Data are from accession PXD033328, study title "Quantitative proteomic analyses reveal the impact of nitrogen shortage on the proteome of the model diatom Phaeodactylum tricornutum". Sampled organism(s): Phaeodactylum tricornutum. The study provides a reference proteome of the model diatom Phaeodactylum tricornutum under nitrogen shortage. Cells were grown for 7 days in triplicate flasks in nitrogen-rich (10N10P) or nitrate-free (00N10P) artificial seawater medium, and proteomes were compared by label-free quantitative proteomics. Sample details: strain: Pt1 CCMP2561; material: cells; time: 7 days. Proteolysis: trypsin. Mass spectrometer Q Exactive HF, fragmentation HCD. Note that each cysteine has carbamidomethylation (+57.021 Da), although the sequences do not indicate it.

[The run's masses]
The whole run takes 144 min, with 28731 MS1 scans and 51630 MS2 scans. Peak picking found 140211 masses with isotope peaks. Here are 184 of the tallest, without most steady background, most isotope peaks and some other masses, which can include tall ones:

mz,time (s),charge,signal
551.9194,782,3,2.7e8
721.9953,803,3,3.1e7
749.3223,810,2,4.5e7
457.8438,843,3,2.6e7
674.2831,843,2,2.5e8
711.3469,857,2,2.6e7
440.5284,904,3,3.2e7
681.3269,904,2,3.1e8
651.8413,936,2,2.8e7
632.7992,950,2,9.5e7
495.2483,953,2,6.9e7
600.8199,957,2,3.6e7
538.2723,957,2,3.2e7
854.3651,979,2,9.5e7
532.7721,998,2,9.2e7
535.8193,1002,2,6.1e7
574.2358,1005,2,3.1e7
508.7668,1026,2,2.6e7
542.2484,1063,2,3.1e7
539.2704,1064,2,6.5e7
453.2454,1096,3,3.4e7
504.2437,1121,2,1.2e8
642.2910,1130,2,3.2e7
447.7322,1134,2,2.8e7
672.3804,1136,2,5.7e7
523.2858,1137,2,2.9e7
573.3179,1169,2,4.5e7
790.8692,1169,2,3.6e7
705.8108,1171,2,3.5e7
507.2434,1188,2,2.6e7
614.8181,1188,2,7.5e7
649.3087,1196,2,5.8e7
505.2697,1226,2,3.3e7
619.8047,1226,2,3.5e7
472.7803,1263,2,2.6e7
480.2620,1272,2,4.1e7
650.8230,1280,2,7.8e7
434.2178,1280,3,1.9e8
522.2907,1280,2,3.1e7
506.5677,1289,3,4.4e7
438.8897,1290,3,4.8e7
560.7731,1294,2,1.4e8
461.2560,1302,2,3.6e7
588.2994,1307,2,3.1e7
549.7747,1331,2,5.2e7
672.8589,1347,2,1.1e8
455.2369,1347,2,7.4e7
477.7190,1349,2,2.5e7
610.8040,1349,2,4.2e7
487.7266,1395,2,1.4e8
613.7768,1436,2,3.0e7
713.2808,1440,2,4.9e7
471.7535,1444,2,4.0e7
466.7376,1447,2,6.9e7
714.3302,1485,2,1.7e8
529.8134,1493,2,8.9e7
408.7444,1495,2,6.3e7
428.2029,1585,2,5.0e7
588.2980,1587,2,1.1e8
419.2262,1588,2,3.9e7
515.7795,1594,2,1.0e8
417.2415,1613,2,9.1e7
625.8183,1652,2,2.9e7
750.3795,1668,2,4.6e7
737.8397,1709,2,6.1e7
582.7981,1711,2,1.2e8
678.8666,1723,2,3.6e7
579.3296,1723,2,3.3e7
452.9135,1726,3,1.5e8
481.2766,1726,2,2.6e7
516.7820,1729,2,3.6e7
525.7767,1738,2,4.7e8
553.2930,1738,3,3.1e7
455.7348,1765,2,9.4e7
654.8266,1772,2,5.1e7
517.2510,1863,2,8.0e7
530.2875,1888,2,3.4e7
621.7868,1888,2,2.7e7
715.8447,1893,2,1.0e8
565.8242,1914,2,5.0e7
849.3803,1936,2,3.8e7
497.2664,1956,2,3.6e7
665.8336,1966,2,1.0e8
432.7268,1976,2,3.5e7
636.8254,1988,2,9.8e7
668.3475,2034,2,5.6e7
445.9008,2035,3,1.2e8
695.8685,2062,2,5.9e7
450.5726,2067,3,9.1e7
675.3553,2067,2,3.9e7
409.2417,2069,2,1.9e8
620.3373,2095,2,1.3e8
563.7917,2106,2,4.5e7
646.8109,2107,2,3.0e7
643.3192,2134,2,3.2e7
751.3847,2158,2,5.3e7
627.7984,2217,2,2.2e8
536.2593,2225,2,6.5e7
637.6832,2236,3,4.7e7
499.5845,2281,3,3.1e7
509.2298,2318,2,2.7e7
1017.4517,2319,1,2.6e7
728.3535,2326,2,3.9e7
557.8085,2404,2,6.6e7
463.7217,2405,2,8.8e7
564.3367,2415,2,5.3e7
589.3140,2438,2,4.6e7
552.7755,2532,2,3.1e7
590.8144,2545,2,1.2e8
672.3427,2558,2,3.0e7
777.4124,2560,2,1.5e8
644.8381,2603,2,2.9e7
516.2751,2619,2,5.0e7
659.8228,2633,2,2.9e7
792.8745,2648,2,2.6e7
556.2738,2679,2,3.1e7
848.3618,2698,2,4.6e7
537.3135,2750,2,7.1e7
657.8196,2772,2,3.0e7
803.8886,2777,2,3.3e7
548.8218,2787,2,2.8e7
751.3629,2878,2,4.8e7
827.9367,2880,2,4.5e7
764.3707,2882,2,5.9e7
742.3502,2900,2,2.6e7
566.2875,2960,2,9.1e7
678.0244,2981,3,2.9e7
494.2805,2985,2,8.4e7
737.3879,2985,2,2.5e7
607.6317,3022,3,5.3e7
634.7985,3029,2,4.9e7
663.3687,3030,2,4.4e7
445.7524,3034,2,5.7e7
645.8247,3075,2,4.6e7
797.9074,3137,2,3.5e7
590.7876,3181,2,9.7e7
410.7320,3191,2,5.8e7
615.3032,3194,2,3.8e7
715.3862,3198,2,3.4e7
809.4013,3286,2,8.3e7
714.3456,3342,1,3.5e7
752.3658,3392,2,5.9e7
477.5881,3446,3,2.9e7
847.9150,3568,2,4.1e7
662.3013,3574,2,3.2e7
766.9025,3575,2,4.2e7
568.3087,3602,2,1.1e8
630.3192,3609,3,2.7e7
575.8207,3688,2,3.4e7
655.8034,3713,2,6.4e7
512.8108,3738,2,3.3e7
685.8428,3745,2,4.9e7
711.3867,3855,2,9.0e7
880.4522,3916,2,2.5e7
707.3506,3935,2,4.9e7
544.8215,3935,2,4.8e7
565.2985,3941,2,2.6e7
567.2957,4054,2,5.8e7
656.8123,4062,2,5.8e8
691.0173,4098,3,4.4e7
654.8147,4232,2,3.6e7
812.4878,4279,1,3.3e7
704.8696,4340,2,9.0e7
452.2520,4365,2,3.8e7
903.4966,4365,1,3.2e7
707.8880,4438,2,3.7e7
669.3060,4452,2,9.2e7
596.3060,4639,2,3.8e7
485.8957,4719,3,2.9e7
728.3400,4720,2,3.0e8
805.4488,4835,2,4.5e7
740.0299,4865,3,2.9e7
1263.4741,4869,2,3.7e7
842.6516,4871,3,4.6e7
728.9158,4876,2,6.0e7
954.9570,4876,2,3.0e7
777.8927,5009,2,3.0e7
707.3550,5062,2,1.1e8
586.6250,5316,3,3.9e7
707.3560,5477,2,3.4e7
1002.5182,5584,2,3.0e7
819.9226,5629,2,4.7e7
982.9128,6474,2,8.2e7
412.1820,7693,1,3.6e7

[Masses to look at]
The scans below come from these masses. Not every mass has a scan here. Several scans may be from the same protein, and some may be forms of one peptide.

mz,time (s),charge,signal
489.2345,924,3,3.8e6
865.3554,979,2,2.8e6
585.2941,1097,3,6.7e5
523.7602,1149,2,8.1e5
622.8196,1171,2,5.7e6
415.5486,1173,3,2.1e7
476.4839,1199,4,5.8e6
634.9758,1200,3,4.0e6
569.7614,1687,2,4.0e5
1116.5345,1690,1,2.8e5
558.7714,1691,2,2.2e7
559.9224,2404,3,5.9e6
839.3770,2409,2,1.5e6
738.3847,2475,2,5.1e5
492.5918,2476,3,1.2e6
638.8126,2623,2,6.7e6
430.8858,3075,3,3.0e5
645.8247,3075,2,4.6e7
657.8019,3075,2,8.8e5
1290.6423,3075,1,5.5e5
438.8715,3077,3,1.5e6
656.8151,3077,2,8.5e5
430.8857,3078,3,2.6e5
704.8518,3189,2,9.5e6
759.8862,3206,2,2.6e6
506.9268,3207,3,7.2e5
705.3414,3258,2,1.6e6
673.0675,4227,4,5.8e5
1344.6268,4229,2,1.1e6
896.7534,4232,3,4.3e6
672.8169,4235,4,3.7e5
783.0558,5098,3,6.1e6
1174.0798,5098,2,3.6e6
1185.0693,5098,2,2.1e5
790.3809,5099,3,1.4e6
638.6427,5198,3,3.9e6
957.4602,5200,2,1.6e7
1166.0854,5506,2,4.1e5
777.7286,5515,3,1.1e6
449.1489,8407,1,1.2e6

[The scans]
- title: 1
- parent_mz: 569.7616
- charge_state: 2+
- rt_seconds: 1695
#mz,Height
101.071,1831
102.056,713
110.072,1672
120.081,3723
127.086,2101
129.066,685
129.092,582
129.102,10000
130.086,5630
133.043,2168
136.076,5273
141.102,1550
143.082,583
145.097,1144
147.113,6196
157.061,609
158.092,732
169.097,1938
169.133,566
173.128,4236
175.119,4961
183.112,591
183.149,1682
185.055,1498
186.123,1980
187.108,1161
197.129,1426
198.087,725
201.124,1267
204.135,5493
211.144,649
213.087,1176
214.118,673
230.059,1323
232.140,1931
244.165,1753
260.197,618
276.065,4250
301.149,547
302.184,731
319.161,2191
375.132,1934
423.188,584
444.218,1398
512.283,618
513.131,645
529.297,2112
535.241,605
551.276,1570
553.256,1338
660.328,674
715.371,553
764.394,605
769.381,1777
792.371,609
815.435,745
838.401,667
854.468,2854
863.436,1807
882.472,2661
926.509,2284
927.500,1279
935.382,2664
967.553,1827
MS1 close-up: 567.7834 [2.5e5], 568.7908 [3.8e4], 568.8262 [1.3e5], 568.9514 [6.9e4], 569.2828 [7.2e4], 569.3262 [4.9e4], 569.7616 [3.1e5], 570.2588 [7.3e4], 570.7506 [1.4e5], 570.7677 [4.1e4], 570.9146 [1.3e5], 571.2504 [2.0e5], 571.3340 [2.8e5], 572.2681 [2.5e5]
Best match: CDVNVPLDGK with a sodium ion in place of a proton (+21.982 Da); the site is not settled
Est. probability: 0.90
Protein: Phosphoglycerate kinase (PGK1, Q9M7P7)
Explained peaks: y1-H2O 129.102, y1 147.113, y1-NH3 130.086, y2 204.135, b2 276.065, b8 935.382, a1 133.043, y2-H2O 186.123, b3 375.132, y5 551.276, y2-NH3 187.108, y7 764.394

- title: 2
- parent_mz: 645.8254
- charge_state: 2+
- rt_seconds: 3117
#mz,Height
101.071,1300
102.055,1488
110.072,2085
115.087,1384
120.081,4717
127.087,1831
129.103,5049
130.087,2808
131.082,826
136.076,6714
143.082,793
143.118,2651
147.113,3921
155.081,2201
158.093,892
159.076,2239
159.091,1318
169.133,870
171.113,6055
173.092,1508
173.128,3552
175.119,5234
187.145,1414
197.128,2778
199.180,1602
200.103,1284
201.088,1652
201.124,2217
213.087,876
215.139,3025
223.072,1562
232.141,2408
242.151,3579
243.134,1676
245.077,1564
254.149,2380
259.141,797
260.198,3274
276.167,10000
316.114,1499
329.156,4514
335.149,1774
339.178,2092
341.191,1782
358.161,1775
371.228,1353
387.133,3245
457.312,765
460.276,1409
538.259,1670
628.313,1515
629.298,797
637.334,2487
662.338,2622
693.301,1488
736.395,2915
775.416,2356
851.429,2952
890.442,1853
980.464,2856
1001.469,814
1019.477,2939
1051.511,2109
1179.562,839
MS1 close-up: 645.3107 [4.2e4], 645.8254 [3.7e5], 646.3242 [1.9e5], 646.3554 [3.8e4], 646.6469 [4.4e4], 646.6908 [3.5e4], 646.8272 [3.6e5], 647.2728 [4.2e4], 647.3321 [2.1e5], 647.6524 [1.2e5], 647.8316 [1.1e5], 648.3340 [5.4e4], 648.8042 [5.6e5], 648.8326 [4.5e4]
Best match: ASIEDLSDAELK
Est. probability: 0.99
Protein: Phosphoglycerate kinase (PGK1, Q9M7P7)
Explained peaks: y1-H2O 129.103, y1 147.113, y2 260.198, y9 1019.477, y1-NH3 130.087, y6 662.338, b3-H2O 254.149, y7 775.416, b2 159.076, y8 890.442, imm(E) 102.055, y4 460.276, y3-H2O 371.228, a2 131.082, y9-H2O 1001.469

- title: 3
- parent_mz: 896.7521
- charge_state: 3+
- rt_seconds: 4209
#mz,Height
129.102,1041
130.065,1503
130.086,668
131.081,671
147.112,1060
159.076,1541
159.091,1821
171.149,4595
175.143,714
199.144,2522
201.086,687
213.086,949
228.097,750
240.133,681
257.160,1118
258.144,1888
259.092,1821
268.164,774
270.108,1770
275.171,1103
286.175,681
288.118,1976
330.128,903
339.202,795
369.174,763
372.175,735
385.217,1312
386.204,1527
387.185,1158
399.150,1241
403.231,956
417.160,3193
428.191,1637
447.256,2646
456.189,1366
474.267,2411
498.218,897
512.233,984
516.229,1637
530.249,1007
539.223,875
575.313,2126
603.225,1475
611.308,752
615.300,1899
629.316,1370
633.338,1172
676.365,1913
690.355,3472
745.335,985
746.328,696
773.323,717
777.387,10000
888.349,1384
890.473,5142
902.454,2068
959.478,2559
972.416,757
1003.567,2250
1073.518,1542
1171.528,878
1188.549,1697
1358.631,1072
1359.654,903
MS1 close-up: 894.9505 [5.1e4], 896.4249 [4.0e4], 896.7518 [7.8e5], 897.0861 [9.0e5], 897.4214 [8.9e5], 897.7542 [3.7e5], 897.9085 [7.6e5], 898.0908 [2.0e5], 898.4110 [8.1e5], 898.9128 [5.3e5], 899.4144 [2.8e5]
Best match: VVSAEEIPDGWM[Oxidation]GLDNGPETTAQQK
Est. probability: 0.99
Protein: Phosphoglycerate kinase (PGK1, Q9M7P7)
Explained peaks: a2 171.149, int. SAEE 417.160, y9 959.478, b2 199.144, y4 474.267, y5 575.313, y8 902.454, int. SAE 288.118, y6 676.365, b6 615.300, y2-NH3 258.144, imm(W) 159.091, int. PDG 270.108, y11 1188.549, y10 1073.518, y3-NH3 386.204, int. PDGWM[Oxidation] 603.225, int. PDGW 456.189, y3-H2O 385.217, int. VSAE 387.185, y2-H2O 257.160, y2 275.171, y1 147.112, y1-H2O 129.102, y3 403.231, int. AEE 330.128, y11-NH3 1171.528, b4-H2O 339.202, b3-H2O 268.164, y18-NH3^2 972.416, int. EEI 372.175, b3 286.175, y1-NH3 130.086

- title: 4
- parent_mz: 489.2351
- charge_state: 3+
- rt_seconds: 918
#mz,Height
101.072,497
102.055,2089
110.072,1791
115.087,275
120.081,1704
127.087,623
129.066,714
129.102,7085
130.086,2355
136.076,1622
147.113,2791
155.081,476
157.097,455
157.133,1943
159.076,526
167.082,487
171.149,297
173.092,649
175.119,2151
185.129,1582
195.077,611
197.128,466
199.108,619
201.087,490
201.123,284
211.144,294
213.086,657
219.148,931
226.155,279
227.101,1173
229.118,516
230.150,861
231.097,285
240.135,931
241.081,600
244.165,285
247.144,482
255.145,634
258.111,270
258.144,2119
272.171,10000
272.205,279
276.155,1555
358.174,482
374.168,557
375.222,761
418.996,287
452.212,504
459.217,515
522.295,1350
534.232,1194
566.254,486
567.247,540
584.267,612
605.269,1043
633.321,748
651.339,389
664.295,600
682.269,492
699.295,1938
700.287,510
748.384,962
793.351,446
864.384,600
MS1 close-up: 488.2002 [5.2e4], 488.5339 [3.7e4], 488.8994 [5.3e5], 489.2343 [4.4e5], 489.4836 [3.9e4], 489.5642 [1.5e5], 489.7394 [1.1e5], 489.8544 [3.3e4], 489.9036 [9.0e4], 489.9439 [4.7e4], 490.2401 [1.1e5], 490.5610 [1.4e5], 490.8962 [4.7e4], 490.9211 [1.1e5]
Best match: EETKNDPEFVEK via the M+1 peak
Est. probability: 0.99
Protein: Phosphoglycerate kinase (PGK1, Q9M7P7)
Explained peaks: y1-H2O 129.102, y1 147.113, y1-NH3 130.086, y2-H2O 258.144, a1 102.055, b6-H2O 699.295, imm(F) 120.081, y2 276.155, y4 522.295, y6 748.384, y3 375.222, y5-H2O 633.321, b5-H2O 584.267, b2-H2O 241.081, int. PEF 374.168, int. TKND 459.217, b6-NH3 700.287, int. KND 358.174, y5 651.339, a2 231.097

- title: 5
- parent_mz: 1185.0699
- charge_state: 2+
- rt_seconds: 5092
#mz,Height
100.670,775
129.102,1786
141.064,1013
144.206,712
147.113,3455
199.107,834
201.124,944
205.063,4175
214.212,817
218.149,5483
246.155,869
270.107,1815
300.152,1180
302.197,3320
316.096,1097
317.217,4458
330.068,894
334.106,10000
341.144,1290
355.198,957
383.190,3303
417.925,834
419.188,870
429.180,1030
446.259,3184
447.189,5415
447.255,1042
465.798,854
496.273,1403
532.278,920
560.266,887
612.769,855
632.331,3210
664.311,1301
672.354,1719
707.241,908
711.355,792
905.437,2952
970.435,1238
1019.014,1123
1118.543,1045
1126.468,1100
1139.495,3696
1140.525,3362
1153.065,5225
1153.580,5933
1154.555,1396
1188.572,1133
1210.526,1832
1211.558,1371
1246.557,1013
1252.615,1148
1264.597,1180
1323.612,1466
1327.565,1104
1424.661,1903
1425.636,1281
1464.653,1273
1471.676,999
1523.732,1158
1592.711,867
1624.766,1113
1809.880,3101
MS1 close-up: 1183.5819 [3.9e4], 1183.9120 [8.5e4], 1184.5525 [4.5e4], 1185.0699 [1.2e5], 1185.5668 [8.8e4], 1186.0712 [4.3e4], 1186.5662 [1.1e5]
Best match: M[Oxidation]GELLGQTVTLAPDCIGEEVAK + a sodium ion in place of a proton (+21.982 Da) (site open)
Est. probability: 0.90
Protein: Phosphoglycerate kinase (PGK1, Q9M7P7)
Explained peaks: b3 334.106, y2 218.149, b4 447.189, p-CH4SO^2 1153.065, y3 317.217, b2 205.063, y10 1139.495, y1 147.113, b4-CH4SO 383.190, y6 632.331, y4 446.259, y17 1809.880, y8 905.437, y13 1424.661, y11 1210.526, b3-CH4SO 270.107, y1-H2O 129.102, y12 1323.612, b5-CH4SO 496.273, int. GEL 300.152, y14 1523.732, y15 1624.766, b3-H2O 316.096, b4-H2O 429.180, b2-CH4SO 141.064, y2-NH3 201.124, a5 532.278, b5 560.266, int. LAPD[Cation:Na] 419.188

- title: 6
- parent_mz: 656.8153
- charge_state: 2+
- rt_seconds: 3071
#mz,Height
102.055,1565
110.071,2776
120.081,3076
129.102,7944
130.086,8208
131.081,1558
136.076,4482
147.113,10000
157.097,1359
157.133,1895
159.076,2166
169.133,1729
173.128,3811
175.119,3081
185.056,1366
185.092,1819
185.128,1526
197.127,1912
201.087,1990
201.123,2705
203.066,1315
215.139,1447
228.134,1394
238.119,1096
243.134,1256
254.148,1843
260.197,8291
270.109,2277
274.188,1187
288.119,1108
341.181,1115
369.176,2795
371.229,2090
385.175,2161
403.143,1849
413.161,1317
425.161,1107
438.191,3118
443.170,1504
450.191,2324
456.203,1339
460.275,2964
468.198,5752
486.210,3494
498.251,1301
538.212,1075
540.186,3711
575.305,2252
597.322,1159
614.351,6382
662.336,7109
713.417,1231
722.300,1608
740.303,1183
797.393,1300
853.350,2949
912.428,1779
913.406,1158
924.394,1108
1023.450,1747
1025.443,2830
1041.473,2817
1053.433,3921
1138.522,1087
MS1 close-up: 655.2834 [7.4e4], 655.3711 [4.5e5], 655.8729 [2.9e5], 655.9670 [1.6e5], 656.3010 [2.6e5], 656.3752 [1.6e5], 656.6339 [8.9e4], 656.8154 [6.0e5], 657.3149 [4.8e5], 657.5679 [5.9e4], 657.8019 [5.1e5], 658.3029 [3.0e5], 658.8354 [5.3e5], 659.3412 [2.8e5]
Relative to scan 2, this peptide measures about 21.98 Da heavier. Recurring here: that scan's b2, y1, y2, y4 and y6. Shifted by that mass: scan 2's y8 to 912.428, y9 to 1041.473.
Best match: ASIEDLSDAELK plus a sodium ion in place of a proton (+21.982 Da), site not determined
Est. probability: 0.90
Protein: Phosphoglycerate kinase (PGK1, Q9M7P7)
Explained peaks: y1 147.113, y2 260.197, y1-NH3 130.086, y1-H2O 129.102, y6 662.336, b10 1053.433, y4 460.275, b8 853.350, a10 1025.443, y9 1041.473, y5 575.305, b2 159.076, y3-H2O 371.229, int. SDAE 403.143, b3-H2O 254.148, y8 912.428, imm(E) 102.055, a2 131.081, b9 924.394, b5 538.212

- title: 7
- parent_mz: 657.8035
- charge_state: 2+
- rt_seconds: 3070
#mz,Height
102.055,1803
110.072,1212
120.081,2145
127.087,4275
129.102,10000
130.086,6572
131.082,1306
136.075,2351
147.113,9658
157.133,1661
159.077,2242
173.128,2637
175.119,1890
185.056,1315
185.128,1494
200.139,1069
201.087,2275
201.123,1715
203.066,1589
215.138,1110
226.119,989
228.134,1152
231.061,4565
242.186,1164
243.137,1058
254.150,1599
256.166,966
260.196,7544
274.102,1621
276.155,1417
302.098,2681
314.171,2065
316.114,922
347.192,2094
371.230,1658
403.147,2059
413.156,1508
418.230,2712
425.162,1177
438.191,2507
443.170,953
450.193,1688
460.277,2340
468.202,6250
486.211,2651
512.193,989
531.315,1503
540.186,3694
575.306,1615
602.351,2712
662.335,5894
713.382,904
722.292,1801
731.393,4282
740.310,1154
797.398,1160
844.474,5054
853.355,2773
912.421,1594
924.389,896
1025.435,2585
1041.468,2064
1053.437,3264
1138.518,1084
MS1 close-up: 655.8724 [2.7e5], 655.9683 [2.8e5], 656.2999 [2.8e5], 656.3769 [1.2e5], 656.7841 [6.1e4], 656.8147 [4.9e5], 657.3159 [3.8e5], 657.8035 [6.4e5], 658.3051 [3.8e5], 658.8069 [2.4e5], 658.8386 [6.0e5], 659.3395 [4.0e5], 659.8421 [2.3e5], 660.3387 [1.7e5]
Against scan 2, this peptide measures about 23.96 Da heavier. The peaks in common include scan 2's b2, y1, y2, y4 and y6.
Best match: ASIEDLSDAELK and an aluminium ion in place of three protons (+23.958 Da), position not fixed by the fragments
Est. probability: 0.90
Protein: Phosphoglycerate kinase (PGK1, Q9M7P7)
Explained peaks: y1-H2O 129.102, y1 147.113, y2 260.196, y1-NH3 130.086, y6 662.335, b5 540.186, y9-H2O 1025.435, y4 460.277, b2 159.077, int. AEL 314.171, int. SDAE 403.147, imm(E) 102.055, b7-H2O 722.292, y3-H2O 371.230, int. SDA 274.102, y5 575.306, b3-H2O 254.150, a2 131.082, b4 425.162, y2-H2O 242.186, b7 740.310, y10-H2O 1138.518, a5 512.193, int. DAE 316.114

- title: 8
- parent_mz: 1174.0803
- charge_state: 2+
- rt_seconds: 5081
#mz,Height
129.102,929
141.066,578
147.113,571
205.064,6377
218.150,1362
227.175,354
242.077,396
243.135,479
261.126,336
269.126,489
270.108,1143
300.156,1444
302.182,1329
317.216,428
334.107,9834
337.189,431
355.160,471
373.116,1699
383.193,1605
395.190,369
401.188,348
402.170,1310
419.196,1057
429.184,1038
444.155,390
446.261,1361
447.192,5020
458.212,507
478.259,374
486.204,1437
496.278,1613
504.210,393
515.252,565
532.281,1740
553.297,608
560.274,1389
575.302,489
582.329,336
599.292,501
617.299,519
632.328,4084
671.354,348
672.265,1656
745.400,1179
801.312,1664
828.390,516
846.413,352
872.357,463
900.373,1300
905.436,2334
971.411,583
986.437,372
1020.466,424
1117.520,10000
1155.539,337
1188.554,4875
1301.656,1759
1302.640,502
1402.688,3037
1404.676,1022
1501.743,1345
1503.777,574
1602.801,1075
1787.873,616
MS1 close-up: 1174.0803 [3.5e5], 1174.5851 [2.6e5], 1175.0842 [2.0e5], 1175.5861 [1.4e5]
Relative to scan 5, the neutral mass is about 21.98 Da lighter. Shared peaks include scan 5's b4, b5, y1, y2, y3, y4, y6 and y8. Moved by the same mass: that scan's y10 to 1117.520, y11 to 1188.554, y12 to 1301.656, y13 to 1402.688, y14 to 1501.743.
Best match: M[Oxidation]GELLGQTVTLAPDCIGEEVAK
Est. probability: 0.99
Protein: Phosphoglycerate kinase (PGK1, Q9M7P7)
Explained peaks: y10 1117.520, b3 334.107, b2 205.064, b4 447.192, y11 1188.554, y6 632.328, y13 1402.688, y8 905.436, y12 1301.656, a5 532.281, int. PDC 373.116, int. PDCIGE 672.265, b5-CH4SO 496.278, b4-CH4SO 383.193, int. GEL 300.156, int. PDCI 486.204, b5 560.274, y2 218.150, y4 446.261, y14 1501.743, y7 745.400, b3-CH4SO 270.108, y15 1602.801, a4 419.196, b4-H2O 429.184, y1-H2O 129.102, y17 1787.873, b6-CH4SO 553.297, b2-CH4SO 141.066, y1 147.113, b6 617.299, b8-H2O 828.390, b6-H2O 599.292, y5 575.302, int. EL 243.135, y3 317.216, y9 1020.466, int. APDC 444.155, int. LL 227.175, b8 846.413

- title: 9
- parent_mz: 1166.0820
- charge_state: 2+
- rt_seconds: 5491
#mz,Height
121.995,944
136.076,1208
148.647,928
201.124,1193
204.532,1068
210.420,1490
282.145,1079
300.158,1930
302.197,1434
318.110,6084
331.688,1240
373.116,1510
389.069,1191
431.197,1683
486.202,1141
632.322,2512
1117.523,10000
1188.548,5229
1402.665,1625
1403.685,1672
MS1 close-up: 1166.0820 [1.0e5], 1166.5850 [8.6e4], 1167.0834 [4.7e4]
Against scan 8, this peptide measures about 16.00 Da lighter. The peaks in common include that scan's y6, y10, y11 and y13. Shifted by that mass: scan 8's b3 to 318.110, b4 to 431.197.
Best match: MGELLGQTVTLAPDCIGEEVAK
Est. probability: 0.90
Protein: Phosphoglycerate kinase (PGK1, Q9M7P7)
Explained peaks: y10 1117.523, b3 318.110, y11 1188.548, y6 632.322, b4 431.197, y13 1402.665, int. PDC 373.116, y2-NH3 201.124, int. PDCI 486.202

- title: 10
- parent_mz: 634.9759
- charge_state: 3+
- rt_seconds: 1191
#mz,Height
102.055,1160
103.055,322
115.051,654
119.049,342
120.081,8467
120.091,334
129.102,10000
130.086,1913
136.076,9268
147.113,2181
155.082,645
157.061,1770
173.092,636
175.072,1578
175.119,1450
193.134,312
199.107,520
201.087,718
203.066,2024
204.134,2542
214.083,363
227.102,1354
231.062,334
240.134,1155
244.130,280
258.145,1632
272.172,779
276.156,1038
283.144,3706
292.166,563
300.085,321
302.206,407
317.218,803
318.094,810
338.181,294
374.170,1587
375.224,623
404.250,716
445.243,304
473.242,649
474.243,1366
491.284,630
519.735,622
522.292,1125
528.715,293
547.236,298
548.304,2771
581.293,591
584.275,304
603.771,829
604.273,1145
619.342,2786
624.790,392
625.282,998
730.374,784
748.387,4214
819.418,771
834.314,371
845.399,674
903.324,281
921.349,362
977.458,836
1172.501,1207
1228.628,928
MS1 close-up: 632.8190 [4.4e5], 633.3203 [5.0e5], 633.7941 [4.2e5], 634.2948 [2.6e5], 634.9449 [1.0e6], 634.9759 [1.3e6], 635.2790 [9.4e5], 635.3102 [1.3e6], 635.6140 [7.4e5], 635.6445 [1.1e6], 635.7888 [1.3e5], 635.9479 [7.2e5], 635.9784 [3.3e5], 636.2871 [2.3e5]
Best match: FYKEETKNDPEFVEK
Est. probability: 0.90
Protein: Phosphoglycerate kinase (PGK1, Q9M7P7)
Explained peaks: y1-H2O 129.102, imm(Y) 136.076, imm(F) 120.081, y6 748.387, a2 283.144, y1 147.113, y1-NH3 130.086, y2-H2O 258.145, int. PEF 374.170, int. PE 227.102, imm(E) 102.055, y4 522.292, y2 276.156, y8 977.458, y6-H2O 730.374, y7-H2O 845.399, int. PEFV 473.242, y3 375.224, int. YK 292.166, int. PE-CO 199.107
Probable second peptide in the scan: SDDDSAKDSYAEAGSSLGK/3 at m/z 634.95, with b2 203.066, y2 204.134, y3 317.218, b3 318.094, y4 404.250, y5 491.284, y6 548.304, y7 619.342, y9 819.418, b8 834.314, b9 921.349

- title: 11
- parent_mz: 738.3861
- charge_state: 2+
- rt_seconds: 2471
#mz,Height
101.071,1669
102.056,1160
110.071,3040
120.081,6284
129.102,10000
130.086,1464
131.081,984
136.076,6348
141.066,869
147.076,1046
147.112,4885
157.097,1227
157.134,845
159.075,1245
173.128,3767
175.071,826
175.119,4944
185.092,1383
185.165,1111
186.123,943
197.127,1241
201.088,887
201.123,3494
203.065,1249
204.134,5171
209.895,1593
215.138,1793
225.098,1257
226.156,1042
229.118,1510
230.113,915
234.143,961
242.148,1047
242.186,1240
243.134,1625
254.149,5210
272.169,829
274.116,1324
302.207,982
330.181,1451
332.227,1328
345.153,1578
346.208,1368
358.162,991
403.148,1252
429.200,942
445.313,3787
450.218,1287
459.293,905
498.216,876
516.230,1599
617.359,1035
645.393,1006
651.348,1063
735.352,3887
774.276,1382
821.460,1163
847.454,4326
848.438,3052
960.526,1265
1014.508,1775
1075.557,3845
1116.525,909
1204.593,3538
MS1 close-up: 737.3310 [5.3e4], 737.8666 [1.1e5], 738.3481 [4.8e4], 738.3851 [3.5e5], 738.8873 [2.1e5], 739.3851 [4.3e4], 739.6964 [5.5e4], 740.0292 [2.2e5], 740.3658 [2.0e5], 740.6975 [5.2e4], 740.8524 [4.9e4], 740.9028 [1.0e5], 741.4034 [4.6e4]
Relative to scan 2, this peptide measures about 185.12 Da heavier. Shared peaks include scan 2's b2 and y1. Shifted by that mass: that scan's y2 to 445.313 (y4 here), y4 to 645.393 (y6 here), y6 to 847.454 (y8 here), y7 to 960.526 (y9 here), y8 to 1075.557 (y10 here).
Best match: ASIEDLSDAELKGK
Est. probability: 0.99
Protein: Phosphoglycerate kinase (PGK1, Q9M7P7)
Explained peaks: y1-H2O 129.102, b3-H2O 254.149, y2 204.134, y1 147.112, y8 847.454, y10 1075.557, y4 445.313, y11 1204.593, b5 516.230, y1-NH3 130.086, y3 332.227, y9 960.526, int. SDAE 403.148, b2 159.075, imm(E) 102.056, y6 645.393, int. IED 358.162, a2 131.081, y2-H2O 186.123, int. DAEL 429.200, b5-H2O 498.216, b2-H2O 141.066

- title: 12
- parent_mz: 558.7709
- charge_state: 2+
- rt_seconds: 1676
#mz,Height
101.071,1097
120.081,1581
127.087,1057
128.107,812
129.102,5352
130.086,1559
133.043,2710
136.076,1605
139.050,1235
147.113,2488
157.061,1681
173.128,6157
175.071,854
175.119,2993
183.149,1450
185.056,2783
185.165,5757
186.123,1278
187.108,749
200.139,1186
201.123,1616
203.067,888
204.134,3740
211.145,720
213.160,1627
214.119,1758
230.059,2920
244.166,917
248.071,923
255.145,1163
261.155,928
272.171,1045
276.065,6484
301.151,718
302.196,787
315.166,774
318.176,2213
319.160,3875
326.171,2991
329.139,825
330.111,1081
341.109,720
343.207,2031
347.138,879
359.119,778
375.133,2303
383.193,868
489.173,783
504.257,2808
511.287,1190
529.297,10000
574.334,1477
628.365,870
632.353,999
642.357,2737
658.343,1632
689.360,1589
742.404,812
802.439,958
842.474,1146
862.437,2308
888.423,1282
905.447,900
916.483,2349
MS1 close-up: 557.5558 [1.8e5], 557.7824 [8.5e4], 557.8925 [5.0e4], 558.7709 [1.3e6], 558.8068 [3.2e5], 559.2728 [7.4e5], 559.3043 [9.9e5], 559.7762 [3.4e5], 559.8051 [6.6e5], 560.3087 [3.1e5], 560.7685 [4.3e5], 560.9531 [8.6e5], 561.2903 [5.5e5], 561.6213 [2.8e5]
Compared with scan 1, the neutral mass is about 21.98 Da lighter. Shared peaks include that scan's b2, b3, y1 and y2. Moved by the same mass: scan 1's y5 to 529.297, y7 to 742.404.
Best match: CDVNVPLDGK
Est. probability: 0.99
Protein: Phosphoglycerate kinase (PGK1, Q9M7P7)
Explained peaks: y5 529.297, b2 276.065, y1-H2O 129.102, y3 319.160, y2 204.134, int. PLD 326.171, a1 133.043, y1 147.113, b3 375.133, y1-NH3 130.086, y2-H2O 186.123, y5-H2O 511.287, a2 248.071, a3 347.138, y6 628.365, int. PLDG 383.193, y7 742.404, b4 489.173, y2-NH3 187.108, y3-H2O 301.151

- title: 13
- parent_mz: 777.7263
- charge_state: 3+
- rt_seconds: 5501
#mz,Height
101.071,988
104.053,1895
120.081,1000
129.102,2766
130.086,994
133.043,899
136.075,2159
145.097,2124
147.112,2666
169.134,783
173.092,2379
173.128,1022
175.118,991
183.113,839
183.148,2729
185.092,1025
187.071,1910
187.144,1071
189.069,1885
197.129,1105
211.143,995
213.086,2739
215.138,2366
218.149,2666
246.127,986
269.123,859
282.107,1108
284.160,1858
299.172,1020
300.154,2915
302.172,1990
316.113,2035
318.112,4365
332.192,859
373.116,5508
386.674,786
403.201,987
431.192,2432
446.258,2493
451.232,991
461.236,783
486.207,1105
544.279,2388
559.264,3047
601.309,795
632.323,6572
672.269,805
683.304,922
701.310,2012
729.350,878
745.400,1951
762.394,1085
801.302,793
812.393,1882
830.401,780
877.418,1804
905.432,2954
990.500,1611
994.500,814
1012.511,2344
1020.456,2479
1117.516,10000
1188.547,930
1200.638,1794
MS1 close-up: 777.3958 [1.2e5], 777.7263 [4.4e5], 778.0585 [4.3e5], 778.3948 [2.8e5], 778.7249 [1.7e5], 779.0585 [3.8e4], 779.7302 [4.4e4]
Same neutral mass as scan 9, at another charge and at about the same time. Shared peaks include that scan's b3, b4, y6, y10 and y11.
Best match: MGELLGQTVTLAPDCIGEEVAK
Est. probability: 0.99
Protein: Phosphoglycerate kinase (PGK1, Q9M7P7)
Explained peaks: y10 1117.516, y6 632.323, int. PDC 373.116, b3 318.112, y10^2 559.264, y8 905.432, int. GEL 300.154, y1-H2O 129.102, int. PD 213.086, y1 147.112, y2 218.149, y4 446.258, y9 1020.456, b4 431.192, b5 544.279, int. TL 215.138, b10-H2O 1012.511, int. GEE 316.113, int. TVT 302.172, y7 745.400, int. GE 187.071, imm(M) 104.053, b2 189.069, b8-H2O 812.393, int. TVT-H2O 284.160, int. TL-H2O 197.129, int. TL-CO 187.144, int. PD-CO 185.092, int. LGQ 299.172, y1-NH3 130.086, imm(Q) 101.071, a4 403.201, y11 1188.547, imm(C(cam)) 133.043, b7 729.350, b6 601.309, b8 830.401

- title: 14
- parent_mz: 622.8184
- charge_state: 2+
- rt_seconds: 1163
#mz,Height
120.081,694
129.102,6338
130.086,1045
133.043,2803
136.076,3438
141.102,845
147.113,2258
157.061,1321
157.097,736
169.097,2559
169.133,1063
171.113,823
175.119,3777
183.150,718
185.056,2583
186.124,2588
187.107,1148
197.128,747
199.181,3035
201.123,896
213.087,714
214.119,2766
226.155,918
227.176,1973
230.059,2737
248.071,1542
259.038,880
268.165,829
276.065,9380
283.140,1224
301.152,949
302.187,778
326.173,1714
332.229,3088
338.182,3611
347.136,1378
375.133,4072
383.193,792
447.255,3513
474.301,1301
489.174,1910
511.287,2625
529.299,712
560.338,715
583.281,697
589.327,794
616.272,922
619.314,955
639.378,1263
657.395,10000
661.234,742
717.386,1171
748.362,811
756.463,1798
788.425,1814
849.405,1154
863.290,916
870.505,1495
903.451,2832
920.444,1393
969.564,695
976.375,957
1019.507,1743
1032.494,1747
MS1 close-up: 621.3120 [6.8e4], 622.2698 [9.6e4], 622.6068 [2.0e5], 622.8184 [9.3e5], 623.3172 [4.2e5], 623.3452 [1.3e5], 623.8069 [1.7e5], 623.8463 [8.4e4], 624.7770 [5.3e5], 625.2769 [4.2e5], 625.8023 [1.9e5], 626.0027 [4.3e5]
Compared with scan 12, the neutral mass is about 128.10 Da heavier. Shared peaks include scan 12's b2, b3, b4 and y1. Shifted by that mass: scan 12's y2 to 332.229 (y3 here), y3 to 447.255 (y4 here), y5 to 657.395 (y6 here), y6 to 756.463 (y7 here), y7 to 870.505 (y8 here).
Best match: CDVNVPLDGKK
Est. probability: 0.99
Protein: Phosphoglycerate kinase (PGK1, Q9M7P7)
Explained peaks: y6 657.395, b2 276.065, y1-H2O 129.102, b3 375.133, y4 447.255, y3 332.229, a1 133.043, int. PLDGK 511.287, y1 147.113, b4 489.174, y7 756.463, int. PLD 326.173, a2 248.071, y8 870.505, a3 347.136, y6-H2O 639.378, y1-NH3 130.086, int. DGK 301.152, int. PLDG 383.193, y5 560.338, y9 969.564

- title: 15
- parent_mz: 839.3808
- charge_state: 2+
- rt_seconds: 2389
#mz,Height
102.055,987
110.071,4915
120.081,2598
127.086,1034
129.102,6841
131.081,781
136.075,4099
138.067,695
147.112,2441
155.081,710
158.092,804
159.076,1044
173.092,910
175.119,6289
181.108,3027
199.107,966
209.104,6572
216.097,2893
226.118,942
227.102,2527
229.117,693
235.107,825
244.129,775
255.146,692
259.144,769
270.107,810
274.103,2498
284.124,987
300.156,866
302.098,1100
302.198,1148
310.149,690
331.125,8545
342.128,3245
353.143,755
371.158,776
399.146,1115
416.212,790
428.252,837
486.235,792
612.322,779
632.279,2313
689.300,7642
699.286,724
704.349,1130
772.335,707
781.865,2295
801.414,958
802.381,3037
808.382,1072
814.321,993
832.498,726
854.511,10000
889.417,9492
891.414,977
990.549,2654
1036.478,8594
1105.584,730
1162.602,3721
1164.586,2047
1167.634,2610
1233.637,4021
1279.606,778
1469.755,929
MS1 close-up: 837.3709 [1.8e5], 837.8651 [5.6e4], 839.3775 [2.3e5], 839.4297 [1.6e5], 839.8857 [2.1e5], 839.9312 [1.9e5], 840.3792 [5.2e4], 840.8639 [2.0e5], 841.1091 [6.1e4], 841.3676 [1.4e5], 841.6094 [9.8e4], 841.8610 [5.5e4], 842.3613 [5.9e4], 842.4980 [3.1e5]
Best match: DGPEDKFSLGPCAER
Est. probability: 0.99
Protein: Phosphoglycerate kinase (PGK1, Q9M7P7)
Explained peaks: y8 889.417, y9 1036.478, y6 689.300, y1 175.119, int. PED 342.128, y7 802.381, imm(F) 120.081, y5 632.279, y14^2 781.865, y10 1164.586, b4 399.146, imm(E) 102.055, int. GPE 284.124, b3 270.107, y1-NH3 158.092, y11 1279.606

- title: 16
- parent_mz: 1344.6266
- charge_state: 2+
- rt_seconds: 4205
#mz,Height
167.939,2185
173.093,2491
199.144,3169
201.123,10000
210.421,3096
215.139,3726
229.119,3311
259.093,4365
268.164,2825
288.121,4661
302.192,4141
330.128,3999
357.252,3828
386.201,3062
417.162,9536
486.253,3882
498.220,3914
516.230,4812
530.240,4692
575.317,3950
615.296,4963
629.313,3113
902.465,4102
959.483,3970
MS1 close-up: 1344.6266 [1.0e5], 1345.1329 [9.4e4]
Same neutral mass as scan 3, at another charge and at about the same time. Shared peaks include scan 3's b2, b6, y5, y8 and y9.
Best match: VVSAEEIPDGWM[Oxidation]GLDNGPETTAQQK
Est. probability: 0.90
Protein: Phosphoglycerate kinase (PGK1, Q9M7P7)
Explained peaks: int. SAEE 417.162, b6 615.296, int. SAE 288.121, y8 902.465, int. AEE 330.128, y9 959.483, y5 575.317, b5 486.253, b2 199.144, y3-NH3 386.201, b3-H2O 268.164

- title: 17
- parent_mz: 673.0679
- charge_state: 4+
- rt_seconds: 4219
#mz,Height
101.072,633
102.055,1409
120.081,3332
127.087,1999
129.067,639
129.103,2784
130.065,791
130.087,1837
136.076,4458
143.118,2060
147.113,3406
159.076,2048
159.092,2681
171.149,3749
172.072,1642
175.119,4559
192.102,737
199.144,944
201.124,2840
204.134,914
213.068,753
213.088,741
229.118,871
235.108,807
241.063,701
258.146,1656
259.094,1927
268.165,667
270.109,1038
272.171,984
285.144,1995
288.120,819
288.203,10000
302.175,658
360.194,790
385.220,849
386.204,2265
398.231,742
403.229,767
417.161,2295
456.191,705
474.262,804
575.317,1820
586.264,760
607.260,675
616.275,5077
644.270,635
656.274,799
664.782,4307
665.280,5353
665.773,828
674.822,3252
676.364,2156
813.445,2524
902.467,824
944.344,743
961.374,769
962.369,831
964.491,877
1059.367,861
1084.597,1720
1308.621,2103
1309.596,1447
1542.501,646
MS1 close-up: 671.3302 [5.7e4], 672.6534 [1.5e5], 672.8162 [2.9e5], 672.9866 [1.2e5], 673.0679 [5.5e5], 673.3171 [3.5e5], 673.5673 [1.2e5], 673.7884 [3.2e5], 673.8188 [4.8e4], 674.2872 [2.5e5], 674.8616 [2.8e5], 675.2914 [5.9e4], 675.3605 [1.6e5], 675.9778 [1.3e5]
Best match: VVSAEEIPDGWM[Oxidation]GLDNGPETTAQQK via the M+1 peak
Est. probability: 0.85
Close rivals: VVSAEEIPDGWM[Oxidation]GLDN[Deamidated]GPETTAQQK - 0.05
Deamidation and a 13C precursor both add about 1 Da.
Protein: Phosphoglycerate kinase (PGK1, Q9M7P7)
Explained peaks for the first candidate: a2 171.149, y1 147.113, y1-H2O 129.103, imm(W) 159.092, int. SAEE 417.161, y3-NH3 386.204, y6 676.364, y1-NH3 130.087, y5 575.317, y2-NH3 258.146, imm(E) 102.055, int. PDG 270.109, b2 199.144, y3-H2O 385.220, y8 902.467, int. SAE 288.120, y4 474.262, y3 403.229, y11-NH3^2 586.264, b3-H2O 268.165, imm(Q) 101.072

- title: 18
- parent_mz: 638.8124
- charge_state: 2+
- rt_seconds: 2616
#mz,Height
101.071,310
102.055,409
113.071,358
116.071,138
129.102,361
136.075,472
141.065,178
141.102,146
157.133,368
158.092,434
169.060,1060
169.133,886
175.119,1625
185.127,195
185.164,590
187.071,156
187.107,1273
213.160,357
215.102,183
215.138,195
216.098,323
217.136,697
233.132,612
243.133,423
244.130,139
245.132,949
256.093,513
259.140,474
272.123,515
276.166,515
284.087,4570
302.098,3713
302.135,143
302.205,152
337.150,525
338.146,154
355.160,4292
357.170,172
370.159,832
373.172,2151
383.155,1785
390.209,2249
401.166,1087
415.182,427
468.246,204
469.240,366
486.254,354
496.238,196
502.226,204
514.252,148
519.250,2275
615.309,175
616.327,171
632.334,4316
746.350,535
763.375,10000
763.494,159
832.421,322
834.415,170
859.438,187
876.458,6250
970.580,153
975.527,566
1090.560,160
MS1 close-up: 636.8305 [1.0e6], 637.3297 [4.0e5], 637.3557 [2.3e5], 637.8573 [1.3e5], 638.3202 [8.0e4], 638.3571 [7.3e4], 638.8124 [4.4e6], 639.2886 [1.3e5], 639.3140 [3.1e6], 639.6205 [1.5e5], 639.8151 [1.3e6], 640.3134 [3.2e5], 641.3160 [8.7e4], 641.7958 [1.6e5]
Best match: EGDVIMLENTR
Est. probability: 0.99
Protein: Phosphoglycerate kinase (PGK1, Q9M7P7)
Explained peaks: y6 763.375, y7 876.458, b3-H2O 284.087, y5 632.334, b3 302.098, y4 519.250, y3 390.209, a4 373.172, b4-H2O 383.155, y1 175.119, int. DV-CO 187.107, b4 401.166, b2-H2O 169.060, int. IM 245.132, int. IM-CO 217.136, int. VI-CO 185.164, y8 975.527, y6-NH3 746.350, y2 276.166, int. GDV 272.123, y2-NH3 259.140, y1-NH3 158.092, int. LE 243.133, a1 102.055, int. VI 213.160, a5 486.254, int. NT 216.098, y4-NH3 502.226, b5-H2O 496.238, int. LE-CO 215.138, y7-NH3 859.438, int. DV 215.102, y5-NH3 615.309, y9 1090.560, b2 187.071, b5 514.252

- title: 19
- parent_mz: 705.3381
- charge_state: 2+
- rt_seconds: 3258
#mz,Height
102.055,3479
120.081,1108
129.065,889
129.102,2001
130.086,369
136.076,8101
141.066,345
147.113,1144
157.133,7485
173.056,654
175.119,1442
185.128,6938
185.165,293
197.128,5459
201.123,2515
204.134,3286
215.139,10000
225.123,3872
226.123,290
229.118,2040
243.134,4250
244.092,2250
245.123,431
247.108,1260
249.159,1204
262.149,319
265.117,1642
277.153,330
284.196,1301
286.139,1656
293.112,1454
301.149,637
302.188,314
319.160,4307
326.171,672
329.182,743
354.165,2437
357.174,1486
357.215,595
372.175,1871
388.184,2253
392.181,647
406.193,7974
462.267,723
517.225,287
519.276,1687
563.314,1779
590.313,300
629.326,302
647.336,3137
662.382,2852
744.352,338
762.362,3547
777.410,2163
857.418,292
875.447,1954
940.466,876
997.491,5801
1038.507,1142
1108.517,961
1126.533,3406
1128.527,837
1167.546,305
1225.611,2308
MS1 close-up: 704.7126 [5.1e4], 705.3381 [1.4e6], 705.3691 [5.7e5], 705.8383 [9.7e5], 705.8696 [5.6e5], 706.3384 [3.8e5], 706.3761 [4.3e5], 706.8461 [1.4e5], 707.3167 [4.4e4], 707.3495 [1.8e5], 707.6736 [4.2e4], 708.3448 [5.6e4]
Best match: ELEYLDGAISN[Deamidated]GK
Est. probability: 0.90
Protein: Phosphoglycerate kinase (PGK1, Q9M7P7)
Explained peaks: a2 215.139, imm(Y) 136.076, y4 406.193, int. AI-CO 157.133, int. AI 185.128, y3 319.160, b2 243.134, b2-H2O 225.123, y8 762.362, a1 102.055, y2 204.134, y7 647.336, int. IS 201.123, b3-H2O 354.165, y4-H2O 388.184, int. DGA 244.092, int. LD 229.118, y1-H2O 129.102, y9 875.447, b3 372.175, y5 519.276, int. LDG 286.139, int. EY-CO 265.117, int. LDGA 357.174, int. EY 293.112, int. YL-CO 249.159, y1 147.113, y10 1038.507, int. GA 129.065, int. GAIS 329.182, int. DG 173.056, int. YLD 392.181, y3-H2O 301.149, y1-NH3 130.086, y8-H2O 744.352, int. YL 277.153, y11 1167.546, y7-H2O 629.326, y6 590.313, b4-H2O 517.225

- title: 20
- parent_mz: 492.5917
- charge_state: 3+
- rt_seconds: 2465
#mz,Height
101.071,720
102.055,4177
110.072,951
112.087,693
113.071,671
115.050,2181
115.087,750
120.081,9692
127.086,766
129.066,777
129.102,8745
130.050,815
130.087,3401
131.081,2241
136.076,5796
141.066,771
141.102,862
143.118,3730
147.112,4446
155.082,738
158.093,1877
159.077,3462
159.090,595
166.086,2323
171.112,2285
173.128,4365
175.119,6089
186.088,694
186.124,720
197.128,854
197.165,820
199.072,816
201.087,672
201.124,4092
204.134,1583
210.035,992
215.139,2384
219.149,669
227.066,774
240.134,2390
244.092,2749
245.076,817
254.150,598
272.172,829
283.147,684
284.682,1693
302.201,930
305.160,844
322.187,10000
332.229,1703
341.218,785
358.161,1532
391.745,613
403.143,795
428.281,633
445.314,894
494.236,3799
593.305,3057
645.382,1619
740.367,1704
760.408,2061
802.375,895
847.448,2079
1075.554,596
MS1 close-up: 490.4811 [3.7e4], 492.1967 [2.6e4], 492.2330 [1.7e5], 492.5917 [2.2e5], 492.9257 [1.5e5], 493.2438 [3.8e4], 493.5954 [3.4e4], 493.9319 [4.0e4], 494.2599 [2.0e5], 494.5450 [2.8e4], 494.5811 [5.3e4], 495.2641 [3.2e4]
Same neutral mass as scan 11, at another charge and at about the same time. The peaks in common include scan 11's b2, y1, y2, y3, y4, y6, y8 and y10.
Best match: ASIEDLSDAELKGK
Est. probability: 0.99
Protein: Phosphoglycerate kinase (PGK1, Q9M7P7)
Explained peaks: y1-H2O 129.102, y1 147.112, imm(E) 102.055, b2 159.077, y1-NH3 130.087, a2 131.081, y8 847.448, y7 760.408, y3 332.229, y6 645.382, y2 204.134, y4 445.314, b2-H2O 141.066, y2-H2O 186.124, y4-NH3 428.281, b3-H2O 254.150, y10 1075.554

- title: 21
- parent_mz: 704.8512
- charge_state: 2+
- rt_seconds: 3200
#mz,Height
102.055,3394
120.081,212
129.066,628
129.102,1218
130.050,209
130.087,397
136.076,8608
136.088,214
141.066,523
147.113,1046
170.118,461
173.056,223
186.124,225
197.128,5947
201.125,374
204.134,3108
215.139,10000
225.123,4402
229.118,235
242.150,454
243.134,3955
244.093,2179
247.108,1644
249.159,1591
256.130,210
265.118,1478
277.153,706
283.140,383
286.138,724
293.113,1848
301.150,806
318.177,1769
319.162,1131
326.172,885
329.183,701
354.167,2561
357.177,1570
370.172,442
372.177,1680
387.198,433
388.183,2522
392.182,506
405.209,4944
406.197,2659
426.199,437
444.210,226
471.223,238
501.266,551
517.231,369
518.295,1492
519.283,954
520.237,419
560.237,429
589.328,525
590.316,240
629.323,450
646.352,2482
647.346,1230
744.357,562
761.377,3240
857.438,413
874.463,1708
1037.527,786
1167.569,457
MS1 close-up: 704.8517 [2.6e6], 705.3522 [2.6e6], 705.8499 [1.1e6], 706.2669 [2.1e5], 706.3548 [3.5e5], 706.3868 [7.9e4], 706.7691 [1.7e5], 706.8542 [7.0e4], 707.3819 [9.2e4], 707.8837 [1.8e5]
Compared with scan 19, the neutral mass is about 0.97 Da lighter. Shared peaks include that scan's b2, b3, y1 and y2. Shifted by that mass: that scan's y4 to 405.209, y5 to 518.295, y6 to 589.328, y7 to 646.352, y8 to 761.377.
Best match: ELEYLDGAISNGK
Est. probability: 0.99
Protein: Phosphoglycerate kinase (PGK1, Q9M7P7)
Explained peaks: a2 215.139, imm(Y) 136.076, y4 405.209, b2-H2O 225.123, b2 243.134, a1 102.055, y8 761.377, y2 204.134, int. LEY 406.197, b3-H2O 354.167, y4-NH3 388.183, y7 646.352, int. DGA 244.093, int. EY 293.113, y3 318.177, y9 874.463, b3 372.177, int. YL-CO 249.159, int. LDGA 357.177, y5 518.295, int. EY-CO 265.118, y1-H2O 129.102, y1 147.113, int. LEYL 519.283, y3-NH3 301.150, y10 1037.527, int. LDG 286.138, int. YL 277.153, int. GAIS 329.183, int. GA 129.066, y8-NH3 744.357, y5-NH3 501.266, y6 589.328, int. YLD 392.182, int. GAI 242.150, y7-NH3 629.323, y4-H2O 387.198, y9-NH3 857.438, y1-NH3 130.087, int. IS 201.125, b4-H2O 517.231, int. LD 229.118, y2-H2O 186.124, int. DG 173.056

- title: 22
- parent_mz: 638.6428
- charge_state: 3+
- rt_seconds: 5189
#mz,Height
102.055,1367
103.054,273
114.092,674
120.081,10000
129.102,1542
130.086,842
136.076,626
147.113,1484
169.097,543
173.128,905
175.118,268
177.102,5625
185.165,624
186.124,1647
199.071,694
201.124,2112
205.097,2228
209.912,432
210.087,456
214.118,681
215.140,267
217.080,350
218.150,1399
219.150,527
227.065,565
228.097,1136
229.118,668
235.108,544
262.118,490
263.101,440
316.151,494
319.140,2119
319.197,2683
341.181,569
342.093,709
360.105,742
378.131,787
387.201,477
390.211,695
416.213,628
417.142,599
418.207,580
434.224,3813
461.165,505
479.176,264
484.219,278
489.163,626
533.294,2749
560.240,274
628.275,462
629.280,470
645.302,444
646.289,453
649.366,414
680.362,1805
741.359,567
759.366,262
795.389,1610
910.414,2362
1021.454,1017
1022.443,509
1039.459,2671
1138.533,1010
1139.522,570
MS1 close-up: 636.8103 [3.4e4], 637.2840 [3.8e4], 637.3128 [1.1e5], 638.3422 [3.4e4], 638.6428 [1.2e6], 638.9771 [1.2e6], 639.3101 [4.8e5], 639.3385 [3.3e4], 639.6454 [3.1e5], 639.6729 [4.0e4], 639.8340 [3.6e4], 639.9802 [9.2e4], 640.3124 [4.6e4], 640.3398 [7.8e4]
Best match: GFNVGTSLVEDDFVDTAK
Est. probability: 0.99
Protein: Phosphoglycerate kinase (PGK1, Q9M7P7)
Explained peaks: imm(F) 120.081, a2 177.102, y4 434.224, y5 533.294, y3 319.197, y9 1039.459, y8 910.414, b2 205.097, b3 319.140, y2-NH3 201.124, y6 680.362, int. NV-CO 186.124, y7 795.389, y1-H2O 129.102, y1 147.113, y2 218.150, imm(E) 102.055, y9-H2O 1021.454, y10 1138.533, y1-NH3 130.086, int. DDF 378.131, int. EDD 360.105, int. EDD-H2O 342.093, a4 390.211, int. DT-H2O 199.071, int. NV 214.118, int. VE 229.118, y4-H2O 416.213, b4 418.207, int. DF-CO 235.108, int. VDT 316.151, int. FN 262.118, b7-NH3 646.289, b7-H2O 645.302, int. DF 263.101, int. DT 217.080, b8-NH3 759.366

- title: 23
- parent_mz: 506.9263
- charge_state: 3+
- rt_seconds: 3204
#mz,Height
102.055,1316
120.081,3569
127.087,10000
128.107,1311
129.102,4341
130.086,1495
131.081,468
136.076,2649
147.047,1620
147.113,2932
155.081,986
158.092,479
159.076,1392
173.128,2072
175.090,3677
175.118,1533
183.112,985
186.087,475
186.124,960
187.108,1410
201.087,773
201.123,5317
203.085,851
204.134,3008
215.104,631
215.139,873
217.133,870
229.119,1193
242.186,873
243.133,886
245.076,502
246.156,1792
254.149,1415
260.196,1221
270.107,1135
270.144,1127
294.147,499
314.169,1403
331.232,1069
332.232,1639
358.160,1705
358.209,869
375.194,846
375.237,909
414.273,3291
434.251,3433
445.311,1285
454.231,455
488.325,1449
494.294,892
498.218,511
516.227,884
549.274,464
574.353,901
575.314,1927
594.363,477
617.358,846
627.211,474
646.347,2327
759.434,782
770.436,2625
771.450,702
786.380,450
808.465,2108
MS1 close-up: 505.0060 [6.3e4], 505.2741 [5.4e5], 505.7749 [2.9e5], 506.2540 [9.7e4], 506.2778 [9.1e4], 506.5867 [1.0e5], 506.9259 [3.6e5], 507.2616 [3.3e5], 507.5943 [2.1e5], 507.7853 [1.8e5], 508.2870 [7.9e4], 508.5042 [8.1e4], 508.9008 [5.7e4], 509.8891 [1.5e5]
Compared with scan 11, this peptide measures about 43.00 Da heavier. Recurring here: scan 11's b2, b5, y1 and y2. Shifted by that mass: that scan's y3 to 375.237, y4 to 488.325.
Best match: ASIEDLSDAELK[Carbamyl]GK
Est. probability: 0.90
Protein: Phosphoglycerate kinase (PGK1, Q9M7P7)
Explained peaks: y1-H2O 129.102, y2 204.134, y1 147.113, y1-NH3 130.086, y4 488.325, b3-H2O 254.149, y2-NH3 187.108, b2 159.076, imm(E) 102.055, y2-H2O 186.124, y3 375.237, b5 516.227, y3-NH3 358.209, y5 617.358, b5-H2O 498.218, a2 131.081

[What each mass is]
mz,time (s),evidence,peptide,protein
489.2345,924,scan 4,EETKNDPEFVEK via the M+1 peak,PGK1
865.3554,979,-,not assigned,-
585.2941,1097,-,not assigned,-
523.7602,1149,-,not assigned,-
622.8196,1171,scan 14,CDVNVPLDGKK,PGK1
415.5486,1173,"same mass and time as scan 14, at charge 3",CDVNVPLDGKK,PGK1
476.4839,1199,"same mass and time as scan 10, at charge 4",FYKEETKNDPEFVEK,PGK1
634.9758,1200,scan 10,FYKEETKNDPEFVEK,PGK1
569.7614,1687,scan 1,CDVNVPLDGK with a sodium ion in place of a proton (+21.982 Da) (unlocalised),PGK1
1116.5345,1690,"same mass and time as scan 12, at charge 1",CDVNVPLDGK,PGK1
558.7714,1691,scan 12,CDVNVPLDGK,PGK1
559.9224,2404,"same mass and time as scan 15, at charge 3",DGPEDKFSLGPCAER,PGK1
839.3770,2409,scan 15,DGPEDKFSLGPCAER,PGK1
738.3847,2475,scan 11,ASIEDLSDAELKGK,PGK1
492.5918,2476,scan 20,ASIEDLSDAELKGK,PGK1
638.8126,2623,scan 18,EGDVIMLENTR,PGK1
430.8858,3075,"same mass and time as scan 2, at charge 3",ASIEDLSDAELK,PGK1
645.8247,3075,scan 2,ASIEDLSDAELK,PGK1
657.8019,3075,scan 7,ASIEDLSDAELK with an aluminium ion in place of three protons (+23.958 Da); the site is not settled,PGK1
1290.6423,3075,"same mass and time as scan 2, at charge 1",ASIEDLSDAELK,PGK1
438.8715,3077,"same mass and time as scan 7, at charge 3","ASIEDLSDAELK, carrying an aluminium ion in place of three protons (+23.958 Da) at an undetermined site",PGK1
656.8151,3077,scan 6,ASIEDLSDAELK + a sodium ion in place of a proton (+21.982 Da) (site open),PGK1
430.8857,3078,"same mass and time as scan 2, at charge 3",ASIEDLSDAELK,PGK1
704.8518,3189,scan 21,ELEYLDGAISNGK,PGK1
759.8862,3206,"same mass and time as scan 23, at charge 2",ASIEDLSDAELK[Carbamyl]GK,PGK1
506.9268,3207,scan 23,ASIEDLSDAELK[Carbamyl]GK,PGK1
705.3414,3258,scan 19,ELEYLDGAISN[Deamidated]GK,PGK1
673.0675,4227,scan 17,VVSAEEIPDGWM[Oxidation]GLDNGPETTAQQK via the M+1 peak,PGK1
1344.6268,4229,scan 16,VVSAEEIPDGWM[Oxidation]GLDNGPETTAQQK,PGK1
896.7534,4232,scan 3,VVSAEEIPDGWM[Oxidation]GLDNGPETTAQQK,PGK1
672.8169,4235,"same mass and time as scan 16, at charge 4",VVSAEEIPDGWM[Oxidation]GLDNGPETTAQQK,PGK1
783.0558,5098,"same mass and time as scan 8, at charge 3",M[Oxidation]GELLGQTVTLAPDCIGEEVAK,PGK1
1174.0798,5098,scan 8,M[Oxidation]GELLGQTVTLAPDCIGEEVAK,PGK1
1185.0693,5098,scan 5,M[Oxidation]GELLGQTVTLAPDCIGEEVAK with a sodium ion in place of a proton (+21.982 Da) (unlocalised),PGK1
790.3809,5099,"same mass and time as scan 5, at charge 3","M[Oxidation]GELLGQTVTLAPDCIGEEVAK plus a sodium ion in place of a proton (+21.982 Da), site not determined",PGK1
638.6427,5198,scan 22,GFNVGTSLVEDDFVDTAK,PGK1
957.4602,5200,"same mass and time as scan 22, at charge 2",GFNVGTSLVEDDFVDTAK,PGK1
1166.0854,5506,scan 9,MGELLGQTVTLAPDCIGEEVAK,PGK1
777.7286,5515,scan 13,MGELLGQTVTLAPDCIGEEVAK,PGK1
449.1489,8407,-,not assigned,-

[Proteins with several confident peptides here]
- Scans 1, 2, 3, 4, 5, 6, 7, 8, 9, 10, 11, 12, 13, 14, 15, 16, 17, 18, 19, 20, 21, 22 and 23: 12 peptides of Phosphoglycerate kinase (PGK1, Q9M7P7). These scans cover residues 44-57, 63-73, 108-144, 151-176, 218-230, 274-291 and 324-348 of its 441 residues.